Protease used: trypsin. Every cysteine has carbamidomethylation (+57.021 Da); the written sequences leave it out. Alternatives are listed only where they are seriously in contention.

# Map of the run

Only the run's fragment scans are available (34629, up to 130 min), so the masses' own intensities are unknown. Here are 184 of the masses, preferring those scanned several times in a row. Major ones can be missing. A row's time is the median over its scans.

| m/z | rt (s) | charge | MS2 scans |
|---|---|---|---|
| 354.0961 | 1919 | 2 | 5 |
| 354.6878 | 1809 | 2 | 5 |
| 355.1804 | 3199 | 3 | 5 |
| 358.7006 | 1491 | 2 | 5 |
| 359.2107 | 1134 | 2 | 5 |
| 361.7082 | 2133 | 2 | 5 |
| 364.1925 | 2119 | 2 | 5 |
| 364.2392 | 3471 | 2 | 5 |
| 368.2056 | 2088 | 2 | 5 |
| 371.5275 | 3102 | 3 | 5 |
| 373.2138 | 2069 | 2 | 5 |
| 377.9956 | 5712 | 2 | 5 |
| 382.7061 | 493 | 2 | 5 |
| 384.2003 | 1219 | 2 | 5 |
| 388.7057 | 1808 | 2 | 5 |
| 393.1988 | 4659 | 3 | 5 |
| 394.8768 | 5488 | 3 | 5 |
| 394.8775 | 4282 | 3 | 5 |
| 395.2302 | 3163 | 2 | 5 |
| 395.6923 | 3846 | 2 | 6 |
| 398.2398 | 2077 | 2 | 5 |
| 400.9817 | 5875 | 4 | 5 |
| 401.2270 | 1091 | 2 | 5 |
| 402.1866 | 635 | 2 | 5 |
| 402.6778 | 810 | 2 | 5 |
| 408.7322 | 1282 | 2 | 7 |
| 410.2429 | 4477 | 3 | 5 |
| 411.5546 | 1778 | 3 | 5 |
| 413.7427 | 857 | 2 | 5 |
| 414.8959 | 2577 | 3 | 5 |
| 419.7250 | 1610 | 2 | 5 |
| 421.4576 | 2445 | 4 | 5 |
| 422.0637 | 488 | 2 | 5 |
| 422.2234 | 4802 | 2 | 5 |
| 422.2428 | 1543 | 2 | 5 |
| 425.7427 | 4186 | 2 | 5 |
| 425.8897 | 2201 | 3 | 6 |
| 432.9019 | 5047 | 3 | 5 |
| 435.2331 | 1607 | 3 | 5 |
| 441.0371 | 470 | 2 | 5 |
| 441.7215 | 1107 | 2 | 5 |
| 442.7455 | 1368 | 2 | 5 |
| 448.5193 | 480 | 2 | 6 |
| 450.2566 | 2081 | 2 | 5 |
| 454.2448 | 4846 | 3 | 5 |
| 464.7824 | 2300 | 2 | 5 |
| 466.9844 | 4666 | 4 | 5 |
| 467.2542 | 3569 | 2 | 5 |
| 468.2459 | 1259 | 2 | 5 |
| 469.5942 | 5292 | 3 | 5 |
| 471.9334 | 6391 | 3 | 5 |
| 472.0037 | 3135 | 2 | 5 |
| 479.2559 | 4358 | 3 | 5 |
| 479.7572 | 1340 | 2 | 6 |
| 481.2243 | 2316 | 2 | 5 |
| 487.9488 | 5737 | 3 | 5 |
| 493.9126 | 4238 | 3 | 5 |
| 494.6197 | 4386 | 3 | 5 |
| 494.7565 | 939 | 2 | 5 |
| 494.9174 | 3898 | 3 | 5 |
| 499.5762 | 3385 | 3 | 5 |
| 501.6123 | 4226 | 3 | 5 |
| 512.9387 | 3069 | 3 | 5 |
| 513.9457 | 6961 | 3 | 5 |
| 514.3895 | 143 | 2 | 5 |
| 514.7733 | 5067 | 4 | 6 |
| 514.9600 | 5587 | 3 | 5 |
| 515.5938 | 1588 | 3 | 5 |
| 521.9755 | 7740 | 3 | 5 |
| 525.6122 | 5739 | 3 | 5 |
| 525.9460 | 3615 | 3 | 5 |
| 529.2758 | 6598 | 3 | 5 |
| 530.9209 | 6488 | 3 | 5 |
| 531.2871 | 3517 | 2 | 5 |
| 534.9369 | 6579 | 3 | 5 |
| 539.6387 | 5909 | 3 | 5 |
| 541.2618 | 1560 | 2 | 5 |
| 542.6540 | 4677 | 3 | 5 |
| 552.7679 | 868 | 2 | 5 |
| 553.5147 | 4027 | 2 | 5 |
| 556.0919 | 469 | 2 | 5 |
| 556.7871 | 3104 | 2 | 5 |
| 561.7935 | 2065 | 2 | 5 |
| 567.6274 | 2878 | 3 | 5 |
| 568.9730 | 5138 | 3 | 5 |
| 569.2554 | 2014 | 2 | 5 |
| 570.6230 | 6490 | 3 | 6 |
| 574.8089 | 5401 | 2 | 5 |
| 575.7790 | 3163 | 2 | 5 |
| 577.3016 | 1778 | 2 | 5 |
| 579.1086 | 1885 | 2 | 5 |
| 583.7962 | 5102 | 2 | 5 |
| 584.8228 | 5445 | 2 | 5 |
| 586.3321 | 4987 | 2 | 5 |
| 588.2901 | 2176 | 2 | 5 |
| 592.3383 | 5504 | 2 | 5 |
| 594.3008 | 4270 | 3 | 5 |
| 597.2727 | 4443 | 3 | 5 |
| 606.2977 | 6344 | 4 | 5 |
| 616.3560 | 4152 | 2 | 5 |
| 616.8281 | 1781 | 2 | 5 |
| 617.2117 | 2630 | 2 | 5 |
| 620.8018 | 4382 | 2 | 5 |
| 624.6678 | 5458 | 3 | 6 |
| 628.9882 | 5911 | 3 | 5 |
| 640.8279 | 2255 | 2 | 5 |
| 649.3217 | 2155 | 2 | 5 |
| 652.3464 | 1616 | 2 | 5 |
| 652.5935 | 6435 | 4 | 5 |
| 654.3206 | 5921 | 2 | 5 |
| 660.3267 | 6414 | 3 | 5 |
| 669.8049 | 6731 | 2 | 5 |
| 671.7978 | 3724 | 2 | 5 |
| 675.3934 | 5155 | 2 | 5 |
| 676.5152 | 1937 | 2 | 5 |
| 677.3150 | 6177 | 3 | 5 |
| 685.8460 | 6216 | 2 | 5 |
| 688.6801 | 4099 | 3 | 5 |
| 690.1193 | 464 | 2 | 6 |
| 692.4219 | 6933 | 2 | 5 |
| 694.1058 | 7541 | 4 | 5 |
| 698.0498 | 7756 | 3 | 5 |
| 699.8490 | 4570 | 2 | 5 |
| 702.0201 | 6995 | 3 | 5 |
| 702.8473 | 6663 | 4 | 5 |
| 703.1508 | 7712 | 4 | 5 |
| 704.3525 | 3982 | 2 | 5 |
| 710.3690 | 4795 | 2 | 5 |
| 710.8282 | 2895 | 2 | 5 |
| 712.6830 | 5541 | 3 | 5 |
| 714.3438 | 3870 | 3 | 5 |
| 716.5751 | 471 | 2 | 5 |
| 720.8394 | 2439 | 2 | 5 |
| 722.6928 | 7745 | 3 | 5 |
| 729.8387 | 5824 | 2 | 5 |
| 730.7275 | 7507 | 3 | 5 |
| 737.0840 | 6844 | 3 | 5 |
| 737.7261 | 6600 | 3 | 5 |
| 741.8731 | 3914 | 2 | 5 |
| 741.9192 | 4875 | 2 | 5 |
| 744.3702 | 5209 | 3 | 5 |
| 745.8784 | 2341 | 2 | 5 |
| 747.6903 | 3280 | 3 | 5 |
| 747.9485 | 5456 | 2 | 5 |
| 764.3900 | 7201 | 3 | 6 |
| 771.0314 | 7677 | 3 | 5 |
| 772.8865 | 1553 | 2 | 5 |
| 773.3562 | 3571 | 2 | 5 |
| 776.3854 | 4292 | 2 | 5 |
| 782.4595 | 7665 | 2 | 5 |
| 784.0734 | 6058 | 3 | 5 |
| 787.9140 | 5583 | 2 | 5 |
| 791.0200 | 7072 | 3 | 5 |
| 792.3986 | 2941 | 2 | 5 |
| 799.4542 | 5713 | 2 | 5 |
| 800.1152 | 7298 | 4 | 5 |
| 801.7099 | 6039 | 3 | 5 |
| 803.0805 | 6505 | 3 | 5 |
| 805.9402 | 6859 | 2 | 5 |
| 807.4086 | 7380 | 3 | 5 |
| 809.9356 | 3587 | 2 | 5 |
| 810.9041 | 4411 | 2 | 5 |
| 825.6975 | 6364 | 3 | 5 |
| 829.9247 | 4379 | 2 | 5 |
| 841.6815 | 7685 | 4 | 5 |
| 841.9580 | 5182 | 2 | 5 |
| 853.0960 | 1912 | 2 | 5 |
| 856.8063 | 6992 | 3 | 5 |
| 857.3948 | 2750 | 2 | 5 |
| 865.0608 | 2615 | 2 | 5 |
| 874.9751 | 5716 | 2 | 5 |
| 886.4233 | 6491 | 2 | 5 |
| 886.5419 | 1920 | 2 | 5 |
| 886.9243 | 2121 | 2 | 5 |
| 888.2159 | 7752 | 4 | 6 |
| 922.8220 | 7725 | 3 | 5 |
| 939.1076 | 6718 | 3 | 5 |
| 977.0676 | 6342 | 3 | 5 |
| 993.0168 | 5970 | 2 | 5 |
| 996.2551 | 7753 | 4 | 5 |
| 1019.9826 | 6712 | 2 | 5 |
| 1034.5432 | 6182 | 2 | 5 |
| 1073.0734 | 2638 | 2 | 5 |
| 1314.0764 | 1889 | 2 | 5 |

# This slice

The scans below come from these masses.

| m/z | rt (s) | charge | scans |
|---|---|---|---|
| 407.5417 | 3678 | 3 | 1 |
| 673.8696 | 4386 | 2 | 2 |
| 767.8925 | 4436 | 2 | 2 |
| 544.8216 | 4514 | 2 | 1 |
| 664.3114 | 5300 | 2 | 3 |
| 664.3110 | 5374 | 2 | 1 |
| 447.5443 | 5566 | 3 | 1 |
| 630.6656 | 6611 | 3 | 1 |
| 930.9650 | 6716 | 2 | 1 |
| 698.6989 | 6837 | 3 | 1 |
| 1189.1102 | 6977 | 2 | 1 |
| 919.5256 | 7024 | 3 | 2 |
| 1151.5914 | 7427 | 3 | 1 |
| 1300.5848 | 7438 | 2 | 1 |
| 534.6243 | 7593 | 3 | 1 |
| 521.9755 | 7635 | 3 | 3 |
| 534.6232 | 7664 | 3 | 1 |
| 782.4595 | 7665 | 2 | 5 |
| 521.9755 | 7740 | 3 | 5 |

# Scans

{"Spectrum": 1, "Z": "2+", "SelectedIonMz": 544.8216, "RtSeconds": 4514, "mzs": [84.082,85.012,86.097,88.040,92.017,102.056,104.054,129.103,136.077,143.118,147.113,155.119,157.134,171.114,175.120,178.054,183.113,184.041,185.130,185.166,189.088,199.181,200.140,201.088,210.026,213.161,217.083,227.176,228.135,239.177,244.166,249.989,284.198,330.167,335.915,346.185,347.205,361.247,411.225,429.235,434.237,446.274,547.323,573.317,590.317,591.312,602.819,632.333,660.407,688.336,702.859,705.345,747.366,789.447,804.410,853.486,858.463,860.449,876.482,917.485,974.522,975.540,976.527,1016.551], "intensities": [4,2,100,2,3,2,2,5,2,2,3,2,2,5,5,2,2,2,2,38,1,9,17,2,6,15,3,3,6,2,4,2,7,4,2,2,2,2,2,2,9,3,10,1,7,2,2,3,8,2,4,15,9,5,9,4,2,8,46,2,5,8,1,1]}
Suggested sequence: IVSELISATR, probability 99%
Fragment ions:
L/I immonium 86.10
E immonium 102.06
y1 175.12
a2 185.17
int. SE-28 189.09
int. LI-28 199.18
b2 213.16
int. SE 217.08
int. LI 227.18
int. SEL 330.17
y3 347.21
b4-18 411.23
b4 429.24
y4 434.24
y5 547.32
y6 660.41
y7 789.45
y8 876.48
Likely co-fragmented peptide: LGLVDGGDTLK (2+), giving y1 147.11, b2 171.11, b3 284.20, y3 361.25, y6 590.32, y7 705.35, y8 804.41, y10 974.52

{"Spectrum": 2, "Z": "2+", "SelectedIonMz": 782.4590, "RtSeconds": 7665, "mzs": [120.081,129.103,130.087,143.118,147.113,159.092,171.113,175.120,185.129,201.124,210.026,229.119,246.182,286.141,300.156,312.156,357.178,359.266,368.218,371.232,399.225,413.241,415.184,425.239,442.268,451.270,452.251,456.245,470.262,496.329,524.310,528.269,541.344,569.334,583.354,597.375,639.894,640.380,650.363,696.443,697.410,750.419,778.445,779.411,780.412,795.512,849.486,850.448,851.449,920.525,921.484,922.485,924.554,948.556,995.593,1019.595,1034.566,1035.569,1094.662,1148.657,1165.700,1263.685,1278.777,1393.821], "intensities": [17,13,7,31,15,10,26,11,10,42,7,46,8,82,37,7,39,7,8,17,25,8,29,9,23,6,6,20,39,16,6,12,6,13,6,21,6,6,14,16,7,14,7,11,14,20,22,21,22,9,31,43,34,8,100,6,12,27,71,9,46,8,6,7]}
Suggested sequence: GIDLAVAEVVTHLVK, probability 99%
Fragment ions:
y1-18 129.10
y1-17 130.09
a2 143.12
y1 147.11
b2 171.11
int. LA 185.13
int. VT 201.12
y2 246.18
b3 286.14
y3 359.27
a4 371.23
b4 399.23
int. IDLA 413.24
a5 442.27
int. VTHL 451.27
b5-18 452.25
b5 470.26
y4 496.33
b6 569.33
y11(2+) 583.35
y5 597.38
y12(2+) 639.89
y6 696.44
y13(2+) 697.41
y7 795.51
y8 924.55
y9 995.59
y10 1094.66
y11 1165.70
y12 1278.78
y13 1393.82
Likely co-fragmented peptide: DIADLLAAEGFTVAR (2+), giving y1 175.12, b2 229.12, b3 300.16, b4 415.18, b5 528.27, y6 650.36, y7 779.41, y8 850.45, y9 921.48, y10 1034.57

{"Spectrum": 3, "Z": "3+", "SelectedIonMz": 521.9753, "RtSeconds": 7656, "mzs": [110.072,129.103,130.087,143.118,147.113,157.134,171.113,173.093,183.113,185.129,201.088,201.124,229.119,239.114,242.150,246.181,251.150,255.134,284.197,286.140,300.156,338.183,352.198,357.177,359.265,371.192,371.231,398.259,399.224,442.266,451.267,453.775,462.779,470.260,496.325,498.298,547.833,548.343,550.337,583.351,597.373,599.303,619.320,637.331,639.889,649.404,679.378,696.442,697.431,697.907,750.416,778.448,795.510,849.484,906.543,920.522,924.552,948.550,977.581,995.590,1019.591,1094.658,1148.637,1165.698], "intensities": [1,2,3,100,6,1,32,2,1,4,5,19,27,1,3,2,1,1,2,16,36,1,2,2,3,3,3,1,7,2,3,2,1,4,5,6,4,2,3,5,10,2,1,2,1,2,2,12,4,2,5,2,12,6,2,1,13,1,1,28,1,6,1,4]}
Same neutral mass as scan 2, in a different charge state and at about the same time. The peaks in common include that scan's y6, y7, y8, y9, y10, y11, y11(2+) and y12(2+).
Suggested sequence: GIDLAVAEVVTHLVK, probability 99%
Fragment ions:
H immonium 110.07
y1-18 129.10
y1-17 130.09
a2 143.12
y1 147.11
int. LA-28 157.13
b2 171.11
int. AE-28 173.09
int. VT-18 183.11
int. LA 185.13
int. AE 201.09
int. VT 201.12
int. ID 229.12
int. TH 239.11
int. AVA 242.15
y2 246.18
int. HL 251.15
int. LAV 284.20
b3 286.14
int. DLA 300.16
int. VTH 338.18
int. THL 352.20
y3 359.27
int. AVAE 371.19
a4 371.23
y7(2+) 398.26
b4 399.22
a5 442.27
int. VTHL 451.27
y8-18(2+) 453.78
y8(2+) 462.78
b5 470.26
y4 496.33
y9(2+) 498.30
y10(2+) 547.83
y11(2+) 583.35
y5 597.37
y12(2+) 639.89
y6 696.44
y7 795.51
y8-18 906.54
y8 924.55
y9-18 977.58
y9 995.59
y10 1094.66
y11 1165.70

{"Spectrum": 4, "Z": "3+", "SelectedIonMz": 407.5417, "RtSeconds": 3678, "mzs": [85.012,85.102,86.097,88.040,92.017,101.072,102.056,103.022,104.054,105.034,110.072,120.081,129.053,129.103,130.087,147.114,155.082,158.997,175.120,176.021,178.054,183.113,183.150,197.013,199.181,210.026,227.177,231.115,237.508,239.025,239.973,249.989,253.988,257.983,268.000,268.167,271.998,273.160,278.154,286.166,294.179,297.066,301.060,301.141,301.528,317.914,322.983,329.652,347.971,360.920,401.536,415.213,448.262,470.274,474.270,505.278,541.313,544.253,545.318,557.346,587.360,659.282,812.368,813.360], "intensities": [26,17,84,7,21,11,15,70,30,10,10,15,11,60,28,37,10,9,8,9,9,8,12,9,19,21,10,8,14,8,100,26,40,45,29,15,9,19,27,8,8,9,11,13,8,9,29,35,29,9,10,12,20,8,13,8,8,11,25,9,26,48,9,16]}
Suggested sequence: QFREDPGIMK, probability 90%
Fragment ions:
L/I immonium 86.10
D immonium 88.04
a1 101.07
E immonium 102.06
M immonium 104.05
F immonium 120.08
y1-18 129.10
y1-17 130.09
y1 147.11
int. PGI 268.17
y5(2+) 273.16
y2 278.15
b5-18(2+) 329.65
precursor-18(3+) 401.54
b3-17 415.21
y4 448.26
b4-17 544.25
y5 545.32
b5-17 659.28
b7-18 812.37
b7-17 813.36

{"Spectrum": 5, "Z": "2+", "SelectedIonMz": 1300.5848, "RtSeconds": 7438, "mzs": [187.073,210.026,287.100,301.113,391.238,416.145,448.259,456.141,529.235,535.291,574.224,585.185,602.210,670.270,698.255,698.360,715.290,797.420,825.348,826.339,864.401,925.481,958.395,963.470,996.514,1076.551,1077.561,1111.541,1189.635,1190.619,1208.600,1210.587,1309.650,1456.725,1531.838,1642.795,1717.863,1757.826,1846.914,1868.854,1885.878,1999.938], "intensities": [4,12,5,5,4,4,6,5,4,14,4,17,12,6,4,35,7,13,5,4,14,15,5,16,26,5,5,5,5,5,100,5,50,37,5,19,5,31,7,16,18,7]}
Suggested sequence: GEDGNEIQDWFTPDAGAVYSGPFK, probability 99%
Fragment ions:
b2 187.07
int. DGN 287.10
int. GNE 301.11
y3 391.24
int. EDGN 416.15
y4 448.26
b5-17 456.14
y5 535.29
b6-17 585.19
b6 602.21
b7-17 698.26
y6 698.36
b7 715.29
y7 797.42
b8-18 825.35
b8-17 826.34
y9 925.48
b9 958.40
y10 996.51
y11 1111.54
y12 1208.60
y13 1309.65
y14 1456.73
y15 1642.80
y16 1757.83
y17-17 1868.85
y17 1885.88

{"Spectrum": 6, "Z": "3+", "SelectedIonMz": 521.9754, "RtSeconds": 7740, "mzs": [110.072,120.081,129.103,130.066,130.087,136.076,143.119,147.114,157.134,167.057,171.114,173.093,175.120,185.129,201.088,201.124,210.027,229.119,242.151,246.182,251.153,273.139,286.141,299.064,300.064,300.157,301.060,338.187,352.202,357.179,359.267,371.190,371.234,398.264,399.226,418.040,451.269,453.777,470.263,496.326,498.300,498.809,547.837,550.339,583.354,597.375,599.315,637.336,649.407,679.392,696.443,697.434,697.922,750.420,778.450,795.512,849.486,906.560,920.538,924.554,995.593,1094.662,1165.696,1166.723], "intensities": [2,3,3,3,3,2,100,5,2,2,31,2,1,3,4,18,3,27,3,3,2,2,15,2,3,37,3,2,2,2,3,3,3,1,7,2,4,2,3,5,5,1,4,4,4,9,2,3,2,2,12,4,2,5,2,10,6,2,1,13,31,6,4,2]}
The same precursor as scan 3. The peaks in common include scan 3's y7(2+), y8, y9, y9(2+), y10, y10(2+), y11 and y11(2+).
Suggested sequence: GIDLAVAEVVTHLVK, probability 99%
Fragment ions:
H immonium 110.07
y1-18 129.10
y1-17 130.09
a2 143.12
y1 147.11
int. LA-28 157.13
b2 171.11
int. AE-28 173.09
int. LA 185.13
int. AE 201.09
int. VT 201.12
int. ID 229.12
int. AVA 242.15
y2 246.18
int. HL 251.15
b3 286.14
int. DLA 300.16
int. THL 352.20
y3 359.27
a4 371.23
y7(2+) 398.26
b4 399.23
int. VTHL 451.27
y8-18(2+) 453.78
b5 470.26
y4 496.33
y9(2+) 498.30
y10(2+) 547.84
y11(2+) 583.35
y5 597.38
y6 696.44
y7 795.51
y8 924.55
y9 995.59
y10 1094.66
y11 1165.70

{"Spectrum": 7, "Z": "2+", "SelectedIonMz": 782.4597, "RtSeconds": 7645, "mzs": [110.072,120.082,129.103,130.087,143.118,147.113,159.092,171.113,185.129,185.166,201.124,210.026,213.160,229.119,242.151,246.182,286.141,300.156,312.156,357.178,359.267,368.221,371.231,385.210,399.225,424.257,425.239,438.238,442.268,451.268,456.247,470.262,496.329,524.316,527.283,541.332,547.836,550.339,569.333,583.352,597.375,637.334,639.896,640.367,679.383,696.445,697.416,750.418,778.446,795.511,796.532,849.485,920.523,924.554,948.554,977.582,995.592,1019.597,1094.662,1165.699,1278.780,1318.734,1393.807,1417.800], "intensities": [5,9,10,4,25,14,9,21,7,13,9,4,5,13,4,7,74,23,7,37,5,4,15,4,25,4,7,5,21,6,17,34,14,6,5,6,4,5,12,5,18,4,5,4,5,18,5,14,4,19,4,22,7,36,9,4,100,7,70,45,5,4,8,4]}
The same neutral mass as scan 6, at another charge, but 2 min earlier. Shared peaks include that scan's y6, y7, y8, y9, y10, y10(2+), y11 and y11(2+).
Suggested sequence: GIDLAVAEVVTHLVK, probability 99%
Fragment ions:
H immonium 110.07
y1-18 129.10
y1-17 130.09
a2 143.12
y1 147.11
b2 171.11
int. LA 185.13
int. LV-28 185.17
int. VT 201.12
int. LV 213.16
int. ID 229.12
int. AVA 242.15
y2 246.18
b3 286.14
int. DLA 300.16
y3 359.27
a4 371.23
b4 399.23
a5 442.27
int. VTHL 451.27
b5 470.26
y4 496.33
y10(2+) 547.84
b6 569.33
y11(2+) 583.35
y5 597.38
y12(2+) 639.90
b7 640.37
y6 696.45
y13(2+) 697.42
y7 795.51
y8 924.55
y9-18 977.58
y9 995.59
y10 1094.66
y11 1165.70
y12 1278.78
b13 1318.73
y13 1393.81
b14 1417.80

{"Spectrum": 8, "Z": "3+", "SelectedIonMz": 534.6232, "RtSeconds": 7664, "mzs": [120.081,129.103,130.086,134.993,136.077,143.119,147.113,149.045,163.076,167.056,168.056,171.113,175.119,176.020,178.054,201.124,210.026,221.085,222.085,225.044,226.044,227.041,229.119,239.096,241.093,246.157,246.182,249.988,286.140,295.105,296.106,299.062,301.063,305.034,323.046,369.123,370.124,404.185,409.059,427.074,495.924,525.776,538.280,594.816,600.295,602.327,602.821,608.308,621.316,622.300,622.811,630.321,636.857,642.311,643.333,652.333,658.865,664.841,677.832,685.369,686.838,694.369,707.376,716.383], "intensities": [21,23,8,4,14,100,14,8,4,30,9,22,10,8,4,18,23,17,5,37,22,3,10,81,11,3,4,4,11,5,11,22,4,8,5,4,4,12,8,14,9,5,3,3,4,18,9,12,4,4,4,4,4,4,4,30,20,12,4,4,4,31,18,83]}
Suggested sequence: GIDLAVAEVVTHLVK with a calcium ion in place of two protons (+37.947 Da); the site is not settled, probability 40%
Fragment ions:
y1-18 129.10
y1-17 130.09
a2 143.12
y1 147.11
b2 171.11
y2 246.18
b3 286.14
y11(2+) 602.33
b12(2+) 622.30
y12(2+) 658.87
y13-18(2+) 707.38
y13(2+) 716.38

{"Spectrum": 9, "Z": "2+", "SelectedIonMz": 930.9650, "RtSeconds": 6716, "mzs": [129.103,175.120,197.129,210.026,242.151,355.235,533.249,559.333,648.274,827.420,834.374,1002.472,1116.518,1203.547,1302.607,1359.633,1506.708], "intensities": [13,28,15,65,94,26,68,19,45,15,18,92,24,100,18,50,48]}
Suggested sequence: AAVIFGVSNPASVN(deam)GWDR, probability 99%
Fragment ions:
y1 175.12
b3 242.15
b4 355.24
y4 533.25
b6 559.33
y5 648.27
y7 834.37
y9 1002.47
y10 1116.52
y11 1203.55
y12 1302.61
y13 1359.63
y14 1506.71

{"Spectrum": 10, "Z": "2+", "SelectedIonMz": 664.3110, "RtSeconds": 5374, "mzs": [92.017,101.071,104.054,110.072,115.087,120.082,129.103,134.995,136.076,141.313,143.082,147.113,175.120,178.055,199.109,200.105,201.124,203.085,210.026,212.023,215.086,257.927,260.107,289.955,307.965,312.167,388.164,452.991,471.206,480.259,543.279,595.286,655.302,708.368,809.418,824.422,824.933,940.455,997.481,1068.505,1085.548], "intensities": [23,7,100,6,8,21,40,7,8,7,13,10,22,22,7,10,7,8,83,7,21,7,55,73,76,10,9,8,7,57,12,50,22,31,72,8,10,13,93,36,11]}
Suggested sequence: AGMAGMTIDGTFR, probability 99%
Fragment ions:
a2 101.07
M immonium 104.05
F immonium 120.08
y1 175.12
int. MA 203.09
b3 260.11
b5 388.16
y4 480.26
y5 595.29
precursor-18(2+) 655.30
y6 708.37
y7 809.42
y8 940.46
y9 997.48
y10 1068.51

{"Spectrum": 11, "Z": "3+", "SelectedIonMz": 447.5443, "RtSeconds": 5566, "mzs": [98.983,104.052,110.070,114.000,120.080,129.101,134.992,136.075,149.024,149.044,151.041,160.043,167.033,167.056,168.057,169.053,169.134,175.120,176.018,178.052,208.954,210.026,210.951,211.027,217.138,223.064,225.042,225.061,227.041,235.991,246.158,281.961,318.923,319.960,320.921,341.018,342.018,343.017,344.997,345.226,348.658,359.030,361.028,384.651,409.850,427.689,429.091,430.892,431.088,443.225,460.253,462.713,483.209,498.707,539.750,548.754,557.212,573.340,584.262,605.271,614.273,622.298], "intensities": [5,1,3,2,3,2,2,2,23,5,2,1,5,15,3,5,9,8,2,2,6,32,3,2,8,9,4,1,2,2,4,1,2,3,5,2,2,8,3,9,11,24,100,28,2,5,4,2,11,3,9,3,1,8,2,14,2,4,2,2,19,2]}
Suggested sequence: none found

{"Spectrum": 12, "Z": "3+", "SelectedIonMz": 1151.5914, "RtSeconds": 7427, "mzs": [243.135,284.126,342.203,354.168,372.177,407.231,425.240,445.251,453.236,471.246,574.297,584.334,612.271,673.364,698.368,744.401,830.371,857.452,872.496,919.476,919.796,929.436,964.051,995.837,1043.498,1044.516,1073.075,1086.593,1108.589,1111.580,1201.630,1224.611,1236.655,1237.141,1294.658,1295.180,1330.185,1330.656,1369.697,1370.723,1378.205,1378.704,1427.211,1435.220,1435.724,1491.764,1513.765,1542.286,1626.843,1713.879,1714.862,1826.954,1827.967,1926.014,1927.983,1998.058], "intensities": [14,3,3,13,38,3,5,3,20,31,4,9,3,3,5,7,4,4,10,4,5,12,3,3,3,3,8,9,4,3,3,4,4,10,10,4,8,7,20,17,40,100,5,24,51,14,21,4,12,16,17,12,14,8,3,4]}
Suggested sequence: ELEVINPADEQAFAVISLGSPADVDKAVEAAQR, probability 99%
Fragment ions:
b2 243.14
int. PAD 284.13
int. LEV 342.20
b3-18 354.17
b3 372.18
y4 445.25
b4-18 453.24
b4 471.25
y5 574.30
b5 584.33
y6 673.36
b6 698.37
y7 744.40
y17(2+) 857.45
y8 872.50
y10 1086.59
y11 1201.63
y24(2+) 1236.66
y13 1369.70
y27(2+) 1378.21
y27(2+) M+1 1378.70
y28(2+) 1435.22
y28(2+) M+1 1435.72
y29(2+) 1491.76
y15 1513.77
y16 1626.84
y17 1713.88
y18 1826.95
y18 M+1 1827.97
y19 1926.01

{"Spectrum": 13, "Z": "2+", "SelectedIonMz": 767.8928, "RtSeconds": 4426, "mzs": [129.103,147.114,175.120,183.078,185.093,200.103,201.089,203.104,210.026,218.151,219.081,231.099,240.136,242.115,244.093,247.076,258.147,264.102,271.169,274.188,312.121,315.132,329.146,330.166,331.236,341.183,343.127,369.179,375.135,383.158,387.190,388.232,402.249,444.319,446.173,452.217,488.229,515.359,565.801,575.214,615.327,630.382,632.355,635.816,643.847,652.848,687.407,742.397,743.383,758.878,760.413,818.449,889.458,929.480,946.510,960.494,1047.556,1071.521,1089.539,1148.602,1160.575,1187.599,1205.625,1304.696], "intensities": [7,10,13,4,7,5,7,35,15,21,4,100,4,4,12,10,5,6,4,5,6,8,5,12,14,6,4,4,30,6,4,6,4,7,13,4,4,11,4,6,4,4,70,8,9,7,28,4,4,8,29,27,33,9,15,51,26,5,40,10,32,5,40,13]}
Suggested sequence: TEVGTTQMGDAIIAK, probability 99%
Fragment ions:
y1-18 129.10
y1 147.11
a2 203.10
y2 218.15
b2 231.10
int. VGT-18 240.14
int. GDA 244.09
int. VGT 258.15
b3 330.17
y3 331.24
b4-18 369.18
b4 387.19
y4 444.32
y5 515.36
y11-18(2+) 565.80
y6 630.38
y13-18(2+) 643.85
y13(2+) 652.85
y7 687.41
y8 818.45
y9-17 929.48
y9 946.51
y10 1047.56
y11 1148.60
y12 1205.63
y13 1304.70
Likely co-fragmented peptide: MDQAEAEQPFNVR (2+), giving y1 175.12, b2 247.08, y2 274.19, b3 375.14, y3 388.23, b4 446.17, b5 575.21, y5 632.36, y6 760.41, y7 889.46, y8 960.49, y9 1089.54, y10 1160.58

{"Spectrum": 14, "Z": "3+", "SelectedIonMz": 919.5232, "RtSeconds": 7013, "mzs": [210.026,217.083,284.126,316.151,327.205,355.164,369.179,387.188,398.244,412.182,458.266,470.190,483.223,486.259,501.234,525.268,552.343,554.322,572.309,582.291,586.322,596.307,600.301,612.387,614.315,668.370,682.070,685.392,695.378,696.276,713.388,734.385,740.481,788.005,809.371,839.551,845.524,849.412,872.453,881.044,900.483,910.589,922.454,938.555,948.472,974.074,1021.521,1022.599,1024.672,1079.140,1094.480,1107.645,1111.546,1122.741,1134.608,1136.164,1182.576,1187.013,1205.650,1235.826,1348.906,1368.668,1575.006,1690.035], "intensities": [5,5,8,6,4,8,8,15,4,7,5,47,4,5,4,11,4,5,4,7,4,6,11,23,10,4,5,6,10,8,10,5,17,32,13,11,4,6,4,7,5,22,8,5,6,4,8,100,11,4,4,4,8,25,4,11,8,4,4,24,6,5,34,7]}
Suggested sequence: VASEVGGIPADADPEIIVIAVKPQVIR, probability 99%
Fragment ions:
int. SE 217.08
int. PAD 284.13
int. SEV 316.15
int. VGGI 327.21
int. PADA 355.16
b4-18 369.18
b4 387.19
a5 458.27
int. PADAD 470.19
b5 486.26
b6-18 525.27
int. PEIIV 552.34
a7 572.31
b7-18 582.29
b7 600.30
y5 612.39
a8 685.39
b8-18 695.38
b8 713.39
y6 740.48
y14(2+) 788.01
y7 839.55
y15(2+) 845.52
y16(2+) 881.04
y8 910.59
y17(2+) 938.56
y18(2+) 974.07
y19(2+) 1022.60
y20(2+) 1079.14
y21(2+) 1107.65
y10 1122.74
y22(2+) 1136.16
b13 1182.58
y11 1235.83
y12 1348.91
y14 1575.01
y15 1690.04

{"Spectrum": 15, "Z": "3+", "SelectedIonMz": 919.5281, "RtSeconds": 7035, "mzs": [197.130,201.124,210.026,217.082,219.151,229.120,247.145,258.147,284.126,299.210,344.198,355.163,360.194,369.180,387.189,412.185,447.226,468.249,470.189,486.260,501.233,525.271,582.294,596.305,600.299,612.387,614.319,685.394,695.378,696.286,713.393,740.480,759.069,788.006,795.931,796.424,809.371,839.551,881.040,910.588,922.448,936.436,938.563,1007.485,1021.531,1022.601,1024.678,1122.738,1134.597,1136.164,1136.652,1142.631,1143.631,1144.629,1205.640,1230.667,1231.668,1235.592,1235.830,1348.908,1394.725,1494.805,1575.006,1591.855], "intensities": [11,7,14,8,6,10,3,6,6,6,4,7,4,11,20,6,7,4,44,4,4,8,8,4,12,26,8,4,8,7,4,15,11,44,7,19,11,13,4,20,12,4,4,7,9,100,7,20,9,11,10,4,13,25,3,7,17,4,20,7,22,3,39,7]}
Same precursor as scan 14 and at about the same time. The peaks in common include that scan's y11, y12, y14, y14(2+), y16(2+), y17(2+), y19(2+) and y22(2+).
Suggested sequence: VASEVGGIPADADPEIIVIAVKPQVIR, probability 99%
Fragment ions:
int. EV-28 201.12
int. SE 217.08
int. EV 229.12
b3 258.15
int. PAD 284.13
int. AVK 299.21
int. PADA 355.16
b4-18 369.18
b4 387.19
b5-18 468.25
int. PADAD 470.19
b5 486.26
b6-18 525.27
b7-18 582.29
b7 600.30
y5 612.39
a8 685.39
b8-18 695.38
b8 713.39
y6 740.48
y14(2+) 788.01
y7 839.55
y16(2+) 881.04
y8 910.59
y17(2+) 938.56
y19(2+) 1022.60
y10 1122.74
y22(2+) 1136.16
y11 1235.83
y12 1348.91
y14 1575.01

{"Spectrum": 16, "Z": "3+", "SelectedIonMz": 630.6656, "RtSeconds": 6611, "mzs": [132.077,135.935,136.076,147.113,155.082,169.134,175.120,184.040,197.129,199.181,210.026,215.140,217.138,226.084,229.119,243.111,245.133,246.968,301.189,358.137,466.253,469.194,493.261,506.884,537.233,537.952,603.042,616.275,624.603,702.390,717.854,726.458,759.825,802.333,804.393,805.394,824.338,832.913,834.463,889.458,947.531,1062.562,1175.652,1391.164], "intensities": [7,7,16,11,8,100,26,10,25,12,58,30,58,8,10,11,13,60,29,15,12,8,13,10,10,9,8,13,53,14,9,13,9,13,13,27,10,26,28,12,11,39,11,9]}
Suggested sequence: LMNQDIIDLYDRVPGK, probability 98%
Fragment ions:
Y immonium 136.08
y1 147.11
a2 217.14
b2 245.13
y3 301.19
int. NQD 358.14
y12(2+) 702.39
y7 834.46
y8 947.53
y9 1062.56
y10 1175.65

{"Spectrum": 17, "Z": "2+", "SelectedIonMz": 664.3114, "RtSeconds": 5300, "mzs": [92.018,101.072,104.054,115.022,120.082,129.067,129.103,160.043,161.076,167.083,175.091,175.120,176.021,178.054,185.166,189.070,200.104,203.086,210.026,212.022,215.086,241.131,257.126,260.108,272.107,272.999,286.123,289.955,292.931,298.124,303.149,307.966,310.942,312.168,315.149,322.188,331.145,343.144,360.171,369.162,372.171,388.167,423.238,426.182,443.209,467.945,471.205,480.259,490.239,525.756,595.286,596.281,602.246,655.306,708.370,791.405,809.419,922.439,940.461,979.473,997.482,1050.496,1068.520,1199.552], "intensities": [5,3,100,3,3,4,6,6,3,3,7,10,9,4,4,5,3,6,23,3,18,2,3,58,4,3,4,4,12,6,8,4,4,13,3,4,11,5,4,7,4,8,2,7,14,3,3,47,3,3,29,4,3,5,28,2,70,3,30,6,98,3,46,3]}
The same precursor as scan 10. Shared peaks include that scan's y1, y4, y5, y6, y7, y8, y9 and y10.
Suggested sequence: AGMAGMTIDGTFR, probability 99%
Fragment ions:
a2 101.07
M immonium 104.05
F immonium 120.08
b2 129.07
int. GM-28 161.08
int. MA-28 175.09
y1 175.12
int. GM 189.07
int. MA 203.09
b3 260.11
a4 303.15
y2 322.19
b4 331.15
a5 360.17
b5 388.17
y3 423.24
y4 480.26
y9-18(2+) 490.24
y10-18(2+) 525.76
y5 595.29
b7-18 602.25
precursor-18(2+) 655.31
y6 708.37
y7-18 791.41
y7 809.42
y8 940.46
y9-18 979.47
y9 997.48
y10 1068.52
y11 1199.55

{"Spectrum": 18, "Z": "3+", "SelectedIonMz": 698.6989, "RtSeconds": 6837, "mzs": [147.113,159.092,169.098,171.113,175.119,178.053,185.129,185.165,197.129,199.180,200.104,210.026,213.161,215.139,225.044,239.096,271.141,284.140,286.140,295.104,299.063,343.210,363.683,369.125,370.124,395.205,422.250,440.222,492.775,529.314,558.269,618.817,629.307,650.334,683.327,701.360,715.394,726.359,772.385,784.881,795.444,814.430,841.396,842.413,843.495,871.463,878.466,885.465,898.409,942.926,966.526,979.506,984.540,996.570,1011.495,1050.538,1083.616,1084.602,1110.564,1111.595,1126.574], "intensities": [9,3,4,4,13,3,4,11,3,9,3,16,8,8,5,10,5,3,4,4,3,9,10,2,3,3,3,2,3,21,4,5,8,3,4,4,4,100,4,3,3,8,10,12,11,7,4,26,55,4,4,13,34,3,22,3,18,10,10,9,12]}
Suggested sequence: LKDGGETLAVVLGDPAYYGR, probability 99%
Fragment ions:
int. PA 169.10
int. AV 171.11
y1 175.12
int. LA 185.13
int. VL-28 185.17
int. TL-18 197.13
int. VL 213.16
int. TL 215.14
int. LGD 286.14
y6(2+) 363.68
y3 395.21
b10(2+) 492.78
y4 558.27
y5 629.31
y6 726.36
b8 814.43
b9 885.47
y8 898.41
b10-18 966.53
b10 984.54
y9 1011.50
b11 1083.62
y10 1110.56

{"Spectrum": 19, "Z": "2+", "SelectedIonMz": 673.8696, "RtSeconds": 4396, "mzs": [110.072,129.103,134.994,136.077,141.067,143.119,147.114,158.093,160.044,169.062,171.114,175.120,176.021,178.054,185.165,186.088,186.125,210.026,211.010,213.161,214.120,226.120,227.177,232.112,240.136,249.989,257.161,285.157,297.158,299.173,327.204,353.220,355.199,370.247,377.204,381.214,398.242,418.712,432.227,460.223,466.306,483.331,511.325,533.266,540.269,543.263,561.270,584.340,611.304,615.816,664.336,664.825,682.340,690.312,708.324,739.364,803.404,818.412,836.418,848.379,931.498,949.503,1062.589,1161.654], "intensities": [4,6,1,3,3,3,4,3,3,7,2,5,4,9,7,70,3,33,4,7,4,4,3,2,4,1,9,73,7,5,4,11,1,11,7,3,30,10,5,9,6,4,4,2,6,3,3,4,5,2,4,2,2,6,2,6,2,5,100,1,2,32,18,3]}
Suggested sequence: ANVILPGAAYTEK, probability 99%
Fragment ions:
y1-18 129.10
Y immonium 136.08
y1 147.11
a2 158.09
b2-17 169.06
int. VI-28 185.17
b2 186.09
int. NV-28 186.13
int. VI 213.16
int. NV 214.12
int. PGA 226.12
int. IL 227.18
a3 257.16
b3 285.16
int. PGAA 297.16
int. NVI 327.20
a4 370.25
y3 377.20
b4-17 381.21
b4 398.24
y8(2+) 418.71
int. PGAAY 460.22
a5 483.33
b5 511.33
y4 540.27
int. PGAAYT 561.27
y5 611.30
y6-18 664.34
y6 682.34
y7 739.36
y8-18 818.41
y8 836.42
y9-18 931.50
y9 949.50
y10 1062.59
y11 1161.65

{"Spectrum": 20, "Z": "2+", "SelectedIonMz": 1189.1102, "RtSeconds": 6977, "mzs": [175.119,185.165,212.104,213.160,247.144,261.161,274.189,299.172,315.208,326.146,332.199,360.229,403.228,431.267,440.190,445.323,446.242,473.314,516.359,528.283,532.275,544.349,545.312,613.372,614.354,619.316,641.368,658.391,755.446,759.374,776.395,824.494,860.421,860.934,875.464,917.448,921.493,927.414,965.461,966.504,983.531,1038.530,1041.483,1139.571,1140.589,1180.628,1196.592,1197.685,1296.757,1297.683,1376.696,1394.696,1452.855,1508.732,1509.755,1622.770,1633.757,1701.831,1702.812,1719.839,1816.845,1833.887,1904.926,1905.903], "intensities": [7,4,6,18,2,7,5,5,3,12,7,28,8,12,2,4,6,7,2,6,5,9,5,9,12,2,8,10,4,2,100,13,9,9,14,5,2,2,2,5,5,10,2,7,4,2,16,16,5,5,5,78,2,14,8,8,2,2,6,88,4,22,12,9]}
Suggested sequence: IVFLANPNNPTGTYVPFEEVR, probability 99%
Fragment ions:
y1 175.12
a2 185.17
int. NP 212.10
b2 213.16
int. VF 247.14
int. FL 261.16
y2 274.19
int. LAN 299.17
int. NPN 326.15
int. FLA 332.20
b3 360.23
y3 403.23
int. VFLA 431.27
int. NPNN 440.19
int. FLAN 446.24
b4 473.31
a5 516.36
y4 532.28
b5 544.35
b6-17 641.37
b6 658.39
b7 755.45
y6-17 759.37
y6 776.40
y15(2+) 860.42
y7 875.46
y16(2+) 917.45
b9-17 966.50
b9 983.53
y8 1038.53
y9 1139.57
y10 1196.59
y12-18 1376.70
y12 1394.70
y13 1508.73
y14 1622.77
y15-18 1701.83
y15-17 1702.81
y15 1719.84
y16-17 1816.85
y16 1833.89
y17 1904.93

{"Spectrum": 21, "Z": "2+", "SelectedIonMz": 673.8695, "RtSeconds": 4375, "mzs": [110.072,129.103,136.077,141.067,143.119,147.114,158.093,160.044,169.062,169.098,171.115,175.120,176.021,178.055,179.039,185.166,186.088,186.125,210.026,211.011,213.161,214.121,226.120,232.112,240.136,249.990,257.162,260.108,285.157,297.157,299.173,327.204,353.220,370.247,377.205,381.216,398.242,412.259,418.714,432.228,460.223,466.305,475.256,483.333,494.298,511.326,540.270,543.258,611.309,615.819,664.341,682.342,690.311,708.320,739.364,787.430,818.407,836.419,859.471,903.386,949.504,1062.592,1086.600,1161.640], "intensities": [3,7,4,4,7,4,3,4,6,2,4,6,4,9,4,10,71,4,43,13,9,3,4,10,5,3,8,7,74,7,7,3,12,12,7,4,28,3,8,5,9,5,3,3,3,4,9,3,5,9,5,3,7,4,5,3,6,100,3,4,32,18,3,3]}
Same precursor as scan 19 and at about the same time. Recurring here: that scan's y4, y5, y6, y7, y8, y8(2+), y9 and y10.
Suggested sequence: ANVILPGAAYTEK, probability 99%
Fragment ions:
y1-18 129.10
Y immonium 136.08
y1 147.11
a2 158.09
b2-17 169.06
int. VI-28 185.17
b2 186.09
int. NV-28 186.13
int. VI 213.16
int. NV 214.12
int. PGA 226.12
a3 257.16
b3 285.16
int. PGAA 297.16
int. NVI 327.20
a4 370.25
y3 377.21
b4-17 381.22
b4 398.24
y8(2+) 418.71
int. PGAAY 460.22
y9(2+) 475.26
a5 483.33
b5-17 494.30
b5 511.33
y4 540.27
y5 611.31
y6 682.34
y7 739.36
y8-18 818.41
y8 836.42
y9 949.50
y10 1062.59

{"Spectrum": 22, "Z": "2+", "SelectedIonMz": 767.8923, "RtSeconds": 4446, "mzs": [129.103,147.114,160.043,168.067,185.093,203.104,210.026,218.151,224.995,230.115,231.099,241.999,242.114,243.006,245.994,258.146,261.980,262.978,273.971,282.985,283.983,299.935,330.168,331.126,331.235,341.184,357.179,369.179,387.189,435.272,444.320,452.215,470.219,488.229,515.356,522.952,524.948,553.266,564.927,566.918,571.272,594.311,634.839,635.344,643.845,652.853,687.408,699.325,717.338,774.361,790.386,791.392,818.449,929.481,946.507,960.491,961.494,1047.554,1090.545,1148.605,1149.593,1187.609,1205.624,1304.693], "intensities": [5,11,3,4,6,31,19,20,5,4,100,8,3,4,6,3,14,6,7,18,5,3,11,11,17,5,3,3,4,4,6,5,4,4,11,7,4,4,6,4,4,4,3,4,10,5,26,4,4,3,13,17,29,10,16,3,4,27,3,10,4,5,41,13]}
The same precursor as scan 13 and at about the same time. The peaks in common include scan 13's y7, y8, y9, y10, y11, y12, y13 and y13(2+).
Suggested sequence: TEVGTTQMGDAIIAK, probability 99%
Fragment ions:
y1-18 129.10
y1 147.11
a2 203.10
y2 218.15
int. TQ 230.12
b2 231.10
int. VGT 258.15
b3 330.17
y3 331.24
int. GDAI 357.18
b4-18 369.18
b4 387.19
y4 444.32
y5 515.36
b6-18 571.27
y12-18(2+) 594.31
y13-18(2+) 643.85
y13(2+) 652.85
y7 687.41
b7 717.34
y8 818.45
y9-17 929.48
y9 946.51
y10 1047.55
y11 1148.61
y12-18 1187.61
y12 1205.62
y13 1304.69

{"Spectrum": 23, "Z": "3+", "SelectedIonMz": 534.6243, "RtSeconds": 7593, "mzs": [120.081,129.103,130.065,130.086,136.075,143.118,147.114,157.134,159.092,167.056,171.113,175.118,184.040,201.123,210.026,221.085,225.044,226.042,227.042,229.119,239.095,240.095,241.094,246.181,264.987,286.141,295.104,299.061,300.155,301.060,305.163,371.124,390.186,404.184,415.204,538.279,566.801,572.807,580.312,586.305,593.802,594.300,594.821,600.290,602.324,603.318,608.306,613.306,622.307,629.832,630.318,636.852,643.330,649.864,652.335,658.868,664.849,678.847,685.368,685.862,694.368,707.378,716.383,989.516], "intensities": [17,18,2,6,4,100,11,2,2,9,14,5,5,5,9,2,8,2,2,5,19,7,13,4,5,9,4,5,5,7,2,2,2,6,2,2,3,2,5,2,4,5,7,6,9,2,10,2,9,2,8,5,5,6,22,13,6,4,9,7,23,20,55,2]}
Compared with scan 7, the neutral mass is about 37.95 Da heavier. The peaks in common include scan 7's b2, b3, y1 and y2. Moved by the same mass, divided by the ion's charge: that scan's y10(2+) to 566.80, y11(2+) to 602.32, y12(2+) to 658.87, y13(2+) to 716.38.
Suggested sequence: GIDLAVAEVVTHLVK with a calcium ion in place of two protons (+37.947 Da); the site is not settled, probability 90%
Fragment ions:
y1-18 129.10
y1-17 130.09
a2 143.12
y1 147.11
b2 171.11
int. VT 201.12
int. ID 229.12
y2 246.18
b3 286.14
int. DLA 300.16
y10(2+) 566.80
y11(2+) 602.32
b12-18(2+) 613.31
b12(2+) 622.31
y12-18(2+) 649.86
y12(2+) 658.87
b13(2+) 678.85
y13-18(2+) 707.38
y13(2+) 716.38

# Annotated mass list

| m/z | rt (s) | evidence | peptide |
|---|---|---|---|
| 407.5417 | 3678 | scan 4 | QFREDPGIMK |
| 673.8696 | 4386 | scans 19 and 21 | ANVILPGAAYTEK |
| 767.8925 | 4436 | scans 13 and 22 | TEVGTTQMGDAIIAK |
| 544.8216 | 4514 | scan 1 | IVSELISATR |
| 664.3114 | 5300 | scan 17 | AGMAGMTIDGTFR |
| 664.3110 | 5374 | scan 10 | AGMAGMTIDGTFR |
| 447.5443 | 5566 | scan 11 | no label |
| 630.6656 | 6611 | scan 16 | LMNQDIIDLYDRVPGK |
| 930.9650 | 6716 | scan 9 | AAVIFGVSNPASVN(deam)GWDR |
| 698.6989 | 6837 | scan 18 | LKDGGETLAVVLGDPAYYGR |
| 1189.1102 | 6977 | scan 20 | IVFLANPNNPTGTYVPFEEVR |
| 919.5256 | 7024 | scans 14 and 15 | VASEVGGIPADADPEIIVIAVKPQVIR |
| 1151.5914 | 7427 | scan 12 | ELEVINPADEQAFAVISLGSPADVDKAVEAAQR |
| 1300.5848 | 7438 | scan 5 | GEDGNEIQDWFTPDAGAVYSGPFK |
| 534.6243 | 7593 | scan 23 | GIDLAVAEVVTHLVK with a calcium ion in place of two protons (+37.947 Da) (unlocalised) |
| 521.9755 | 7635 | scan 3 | GIDLAVAEVVTHLVK |
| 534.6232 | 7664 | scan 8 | GIDLAVAEVVTHLVK, carrying a calcium ion in place of two protons (+37.947 Da) at an undetermined site (only a guess) |
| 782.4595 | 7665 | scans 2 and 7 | GIDLAVAEVVTHLVK |
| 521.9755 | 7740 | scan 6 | GIDLAVAEVVTHLVK |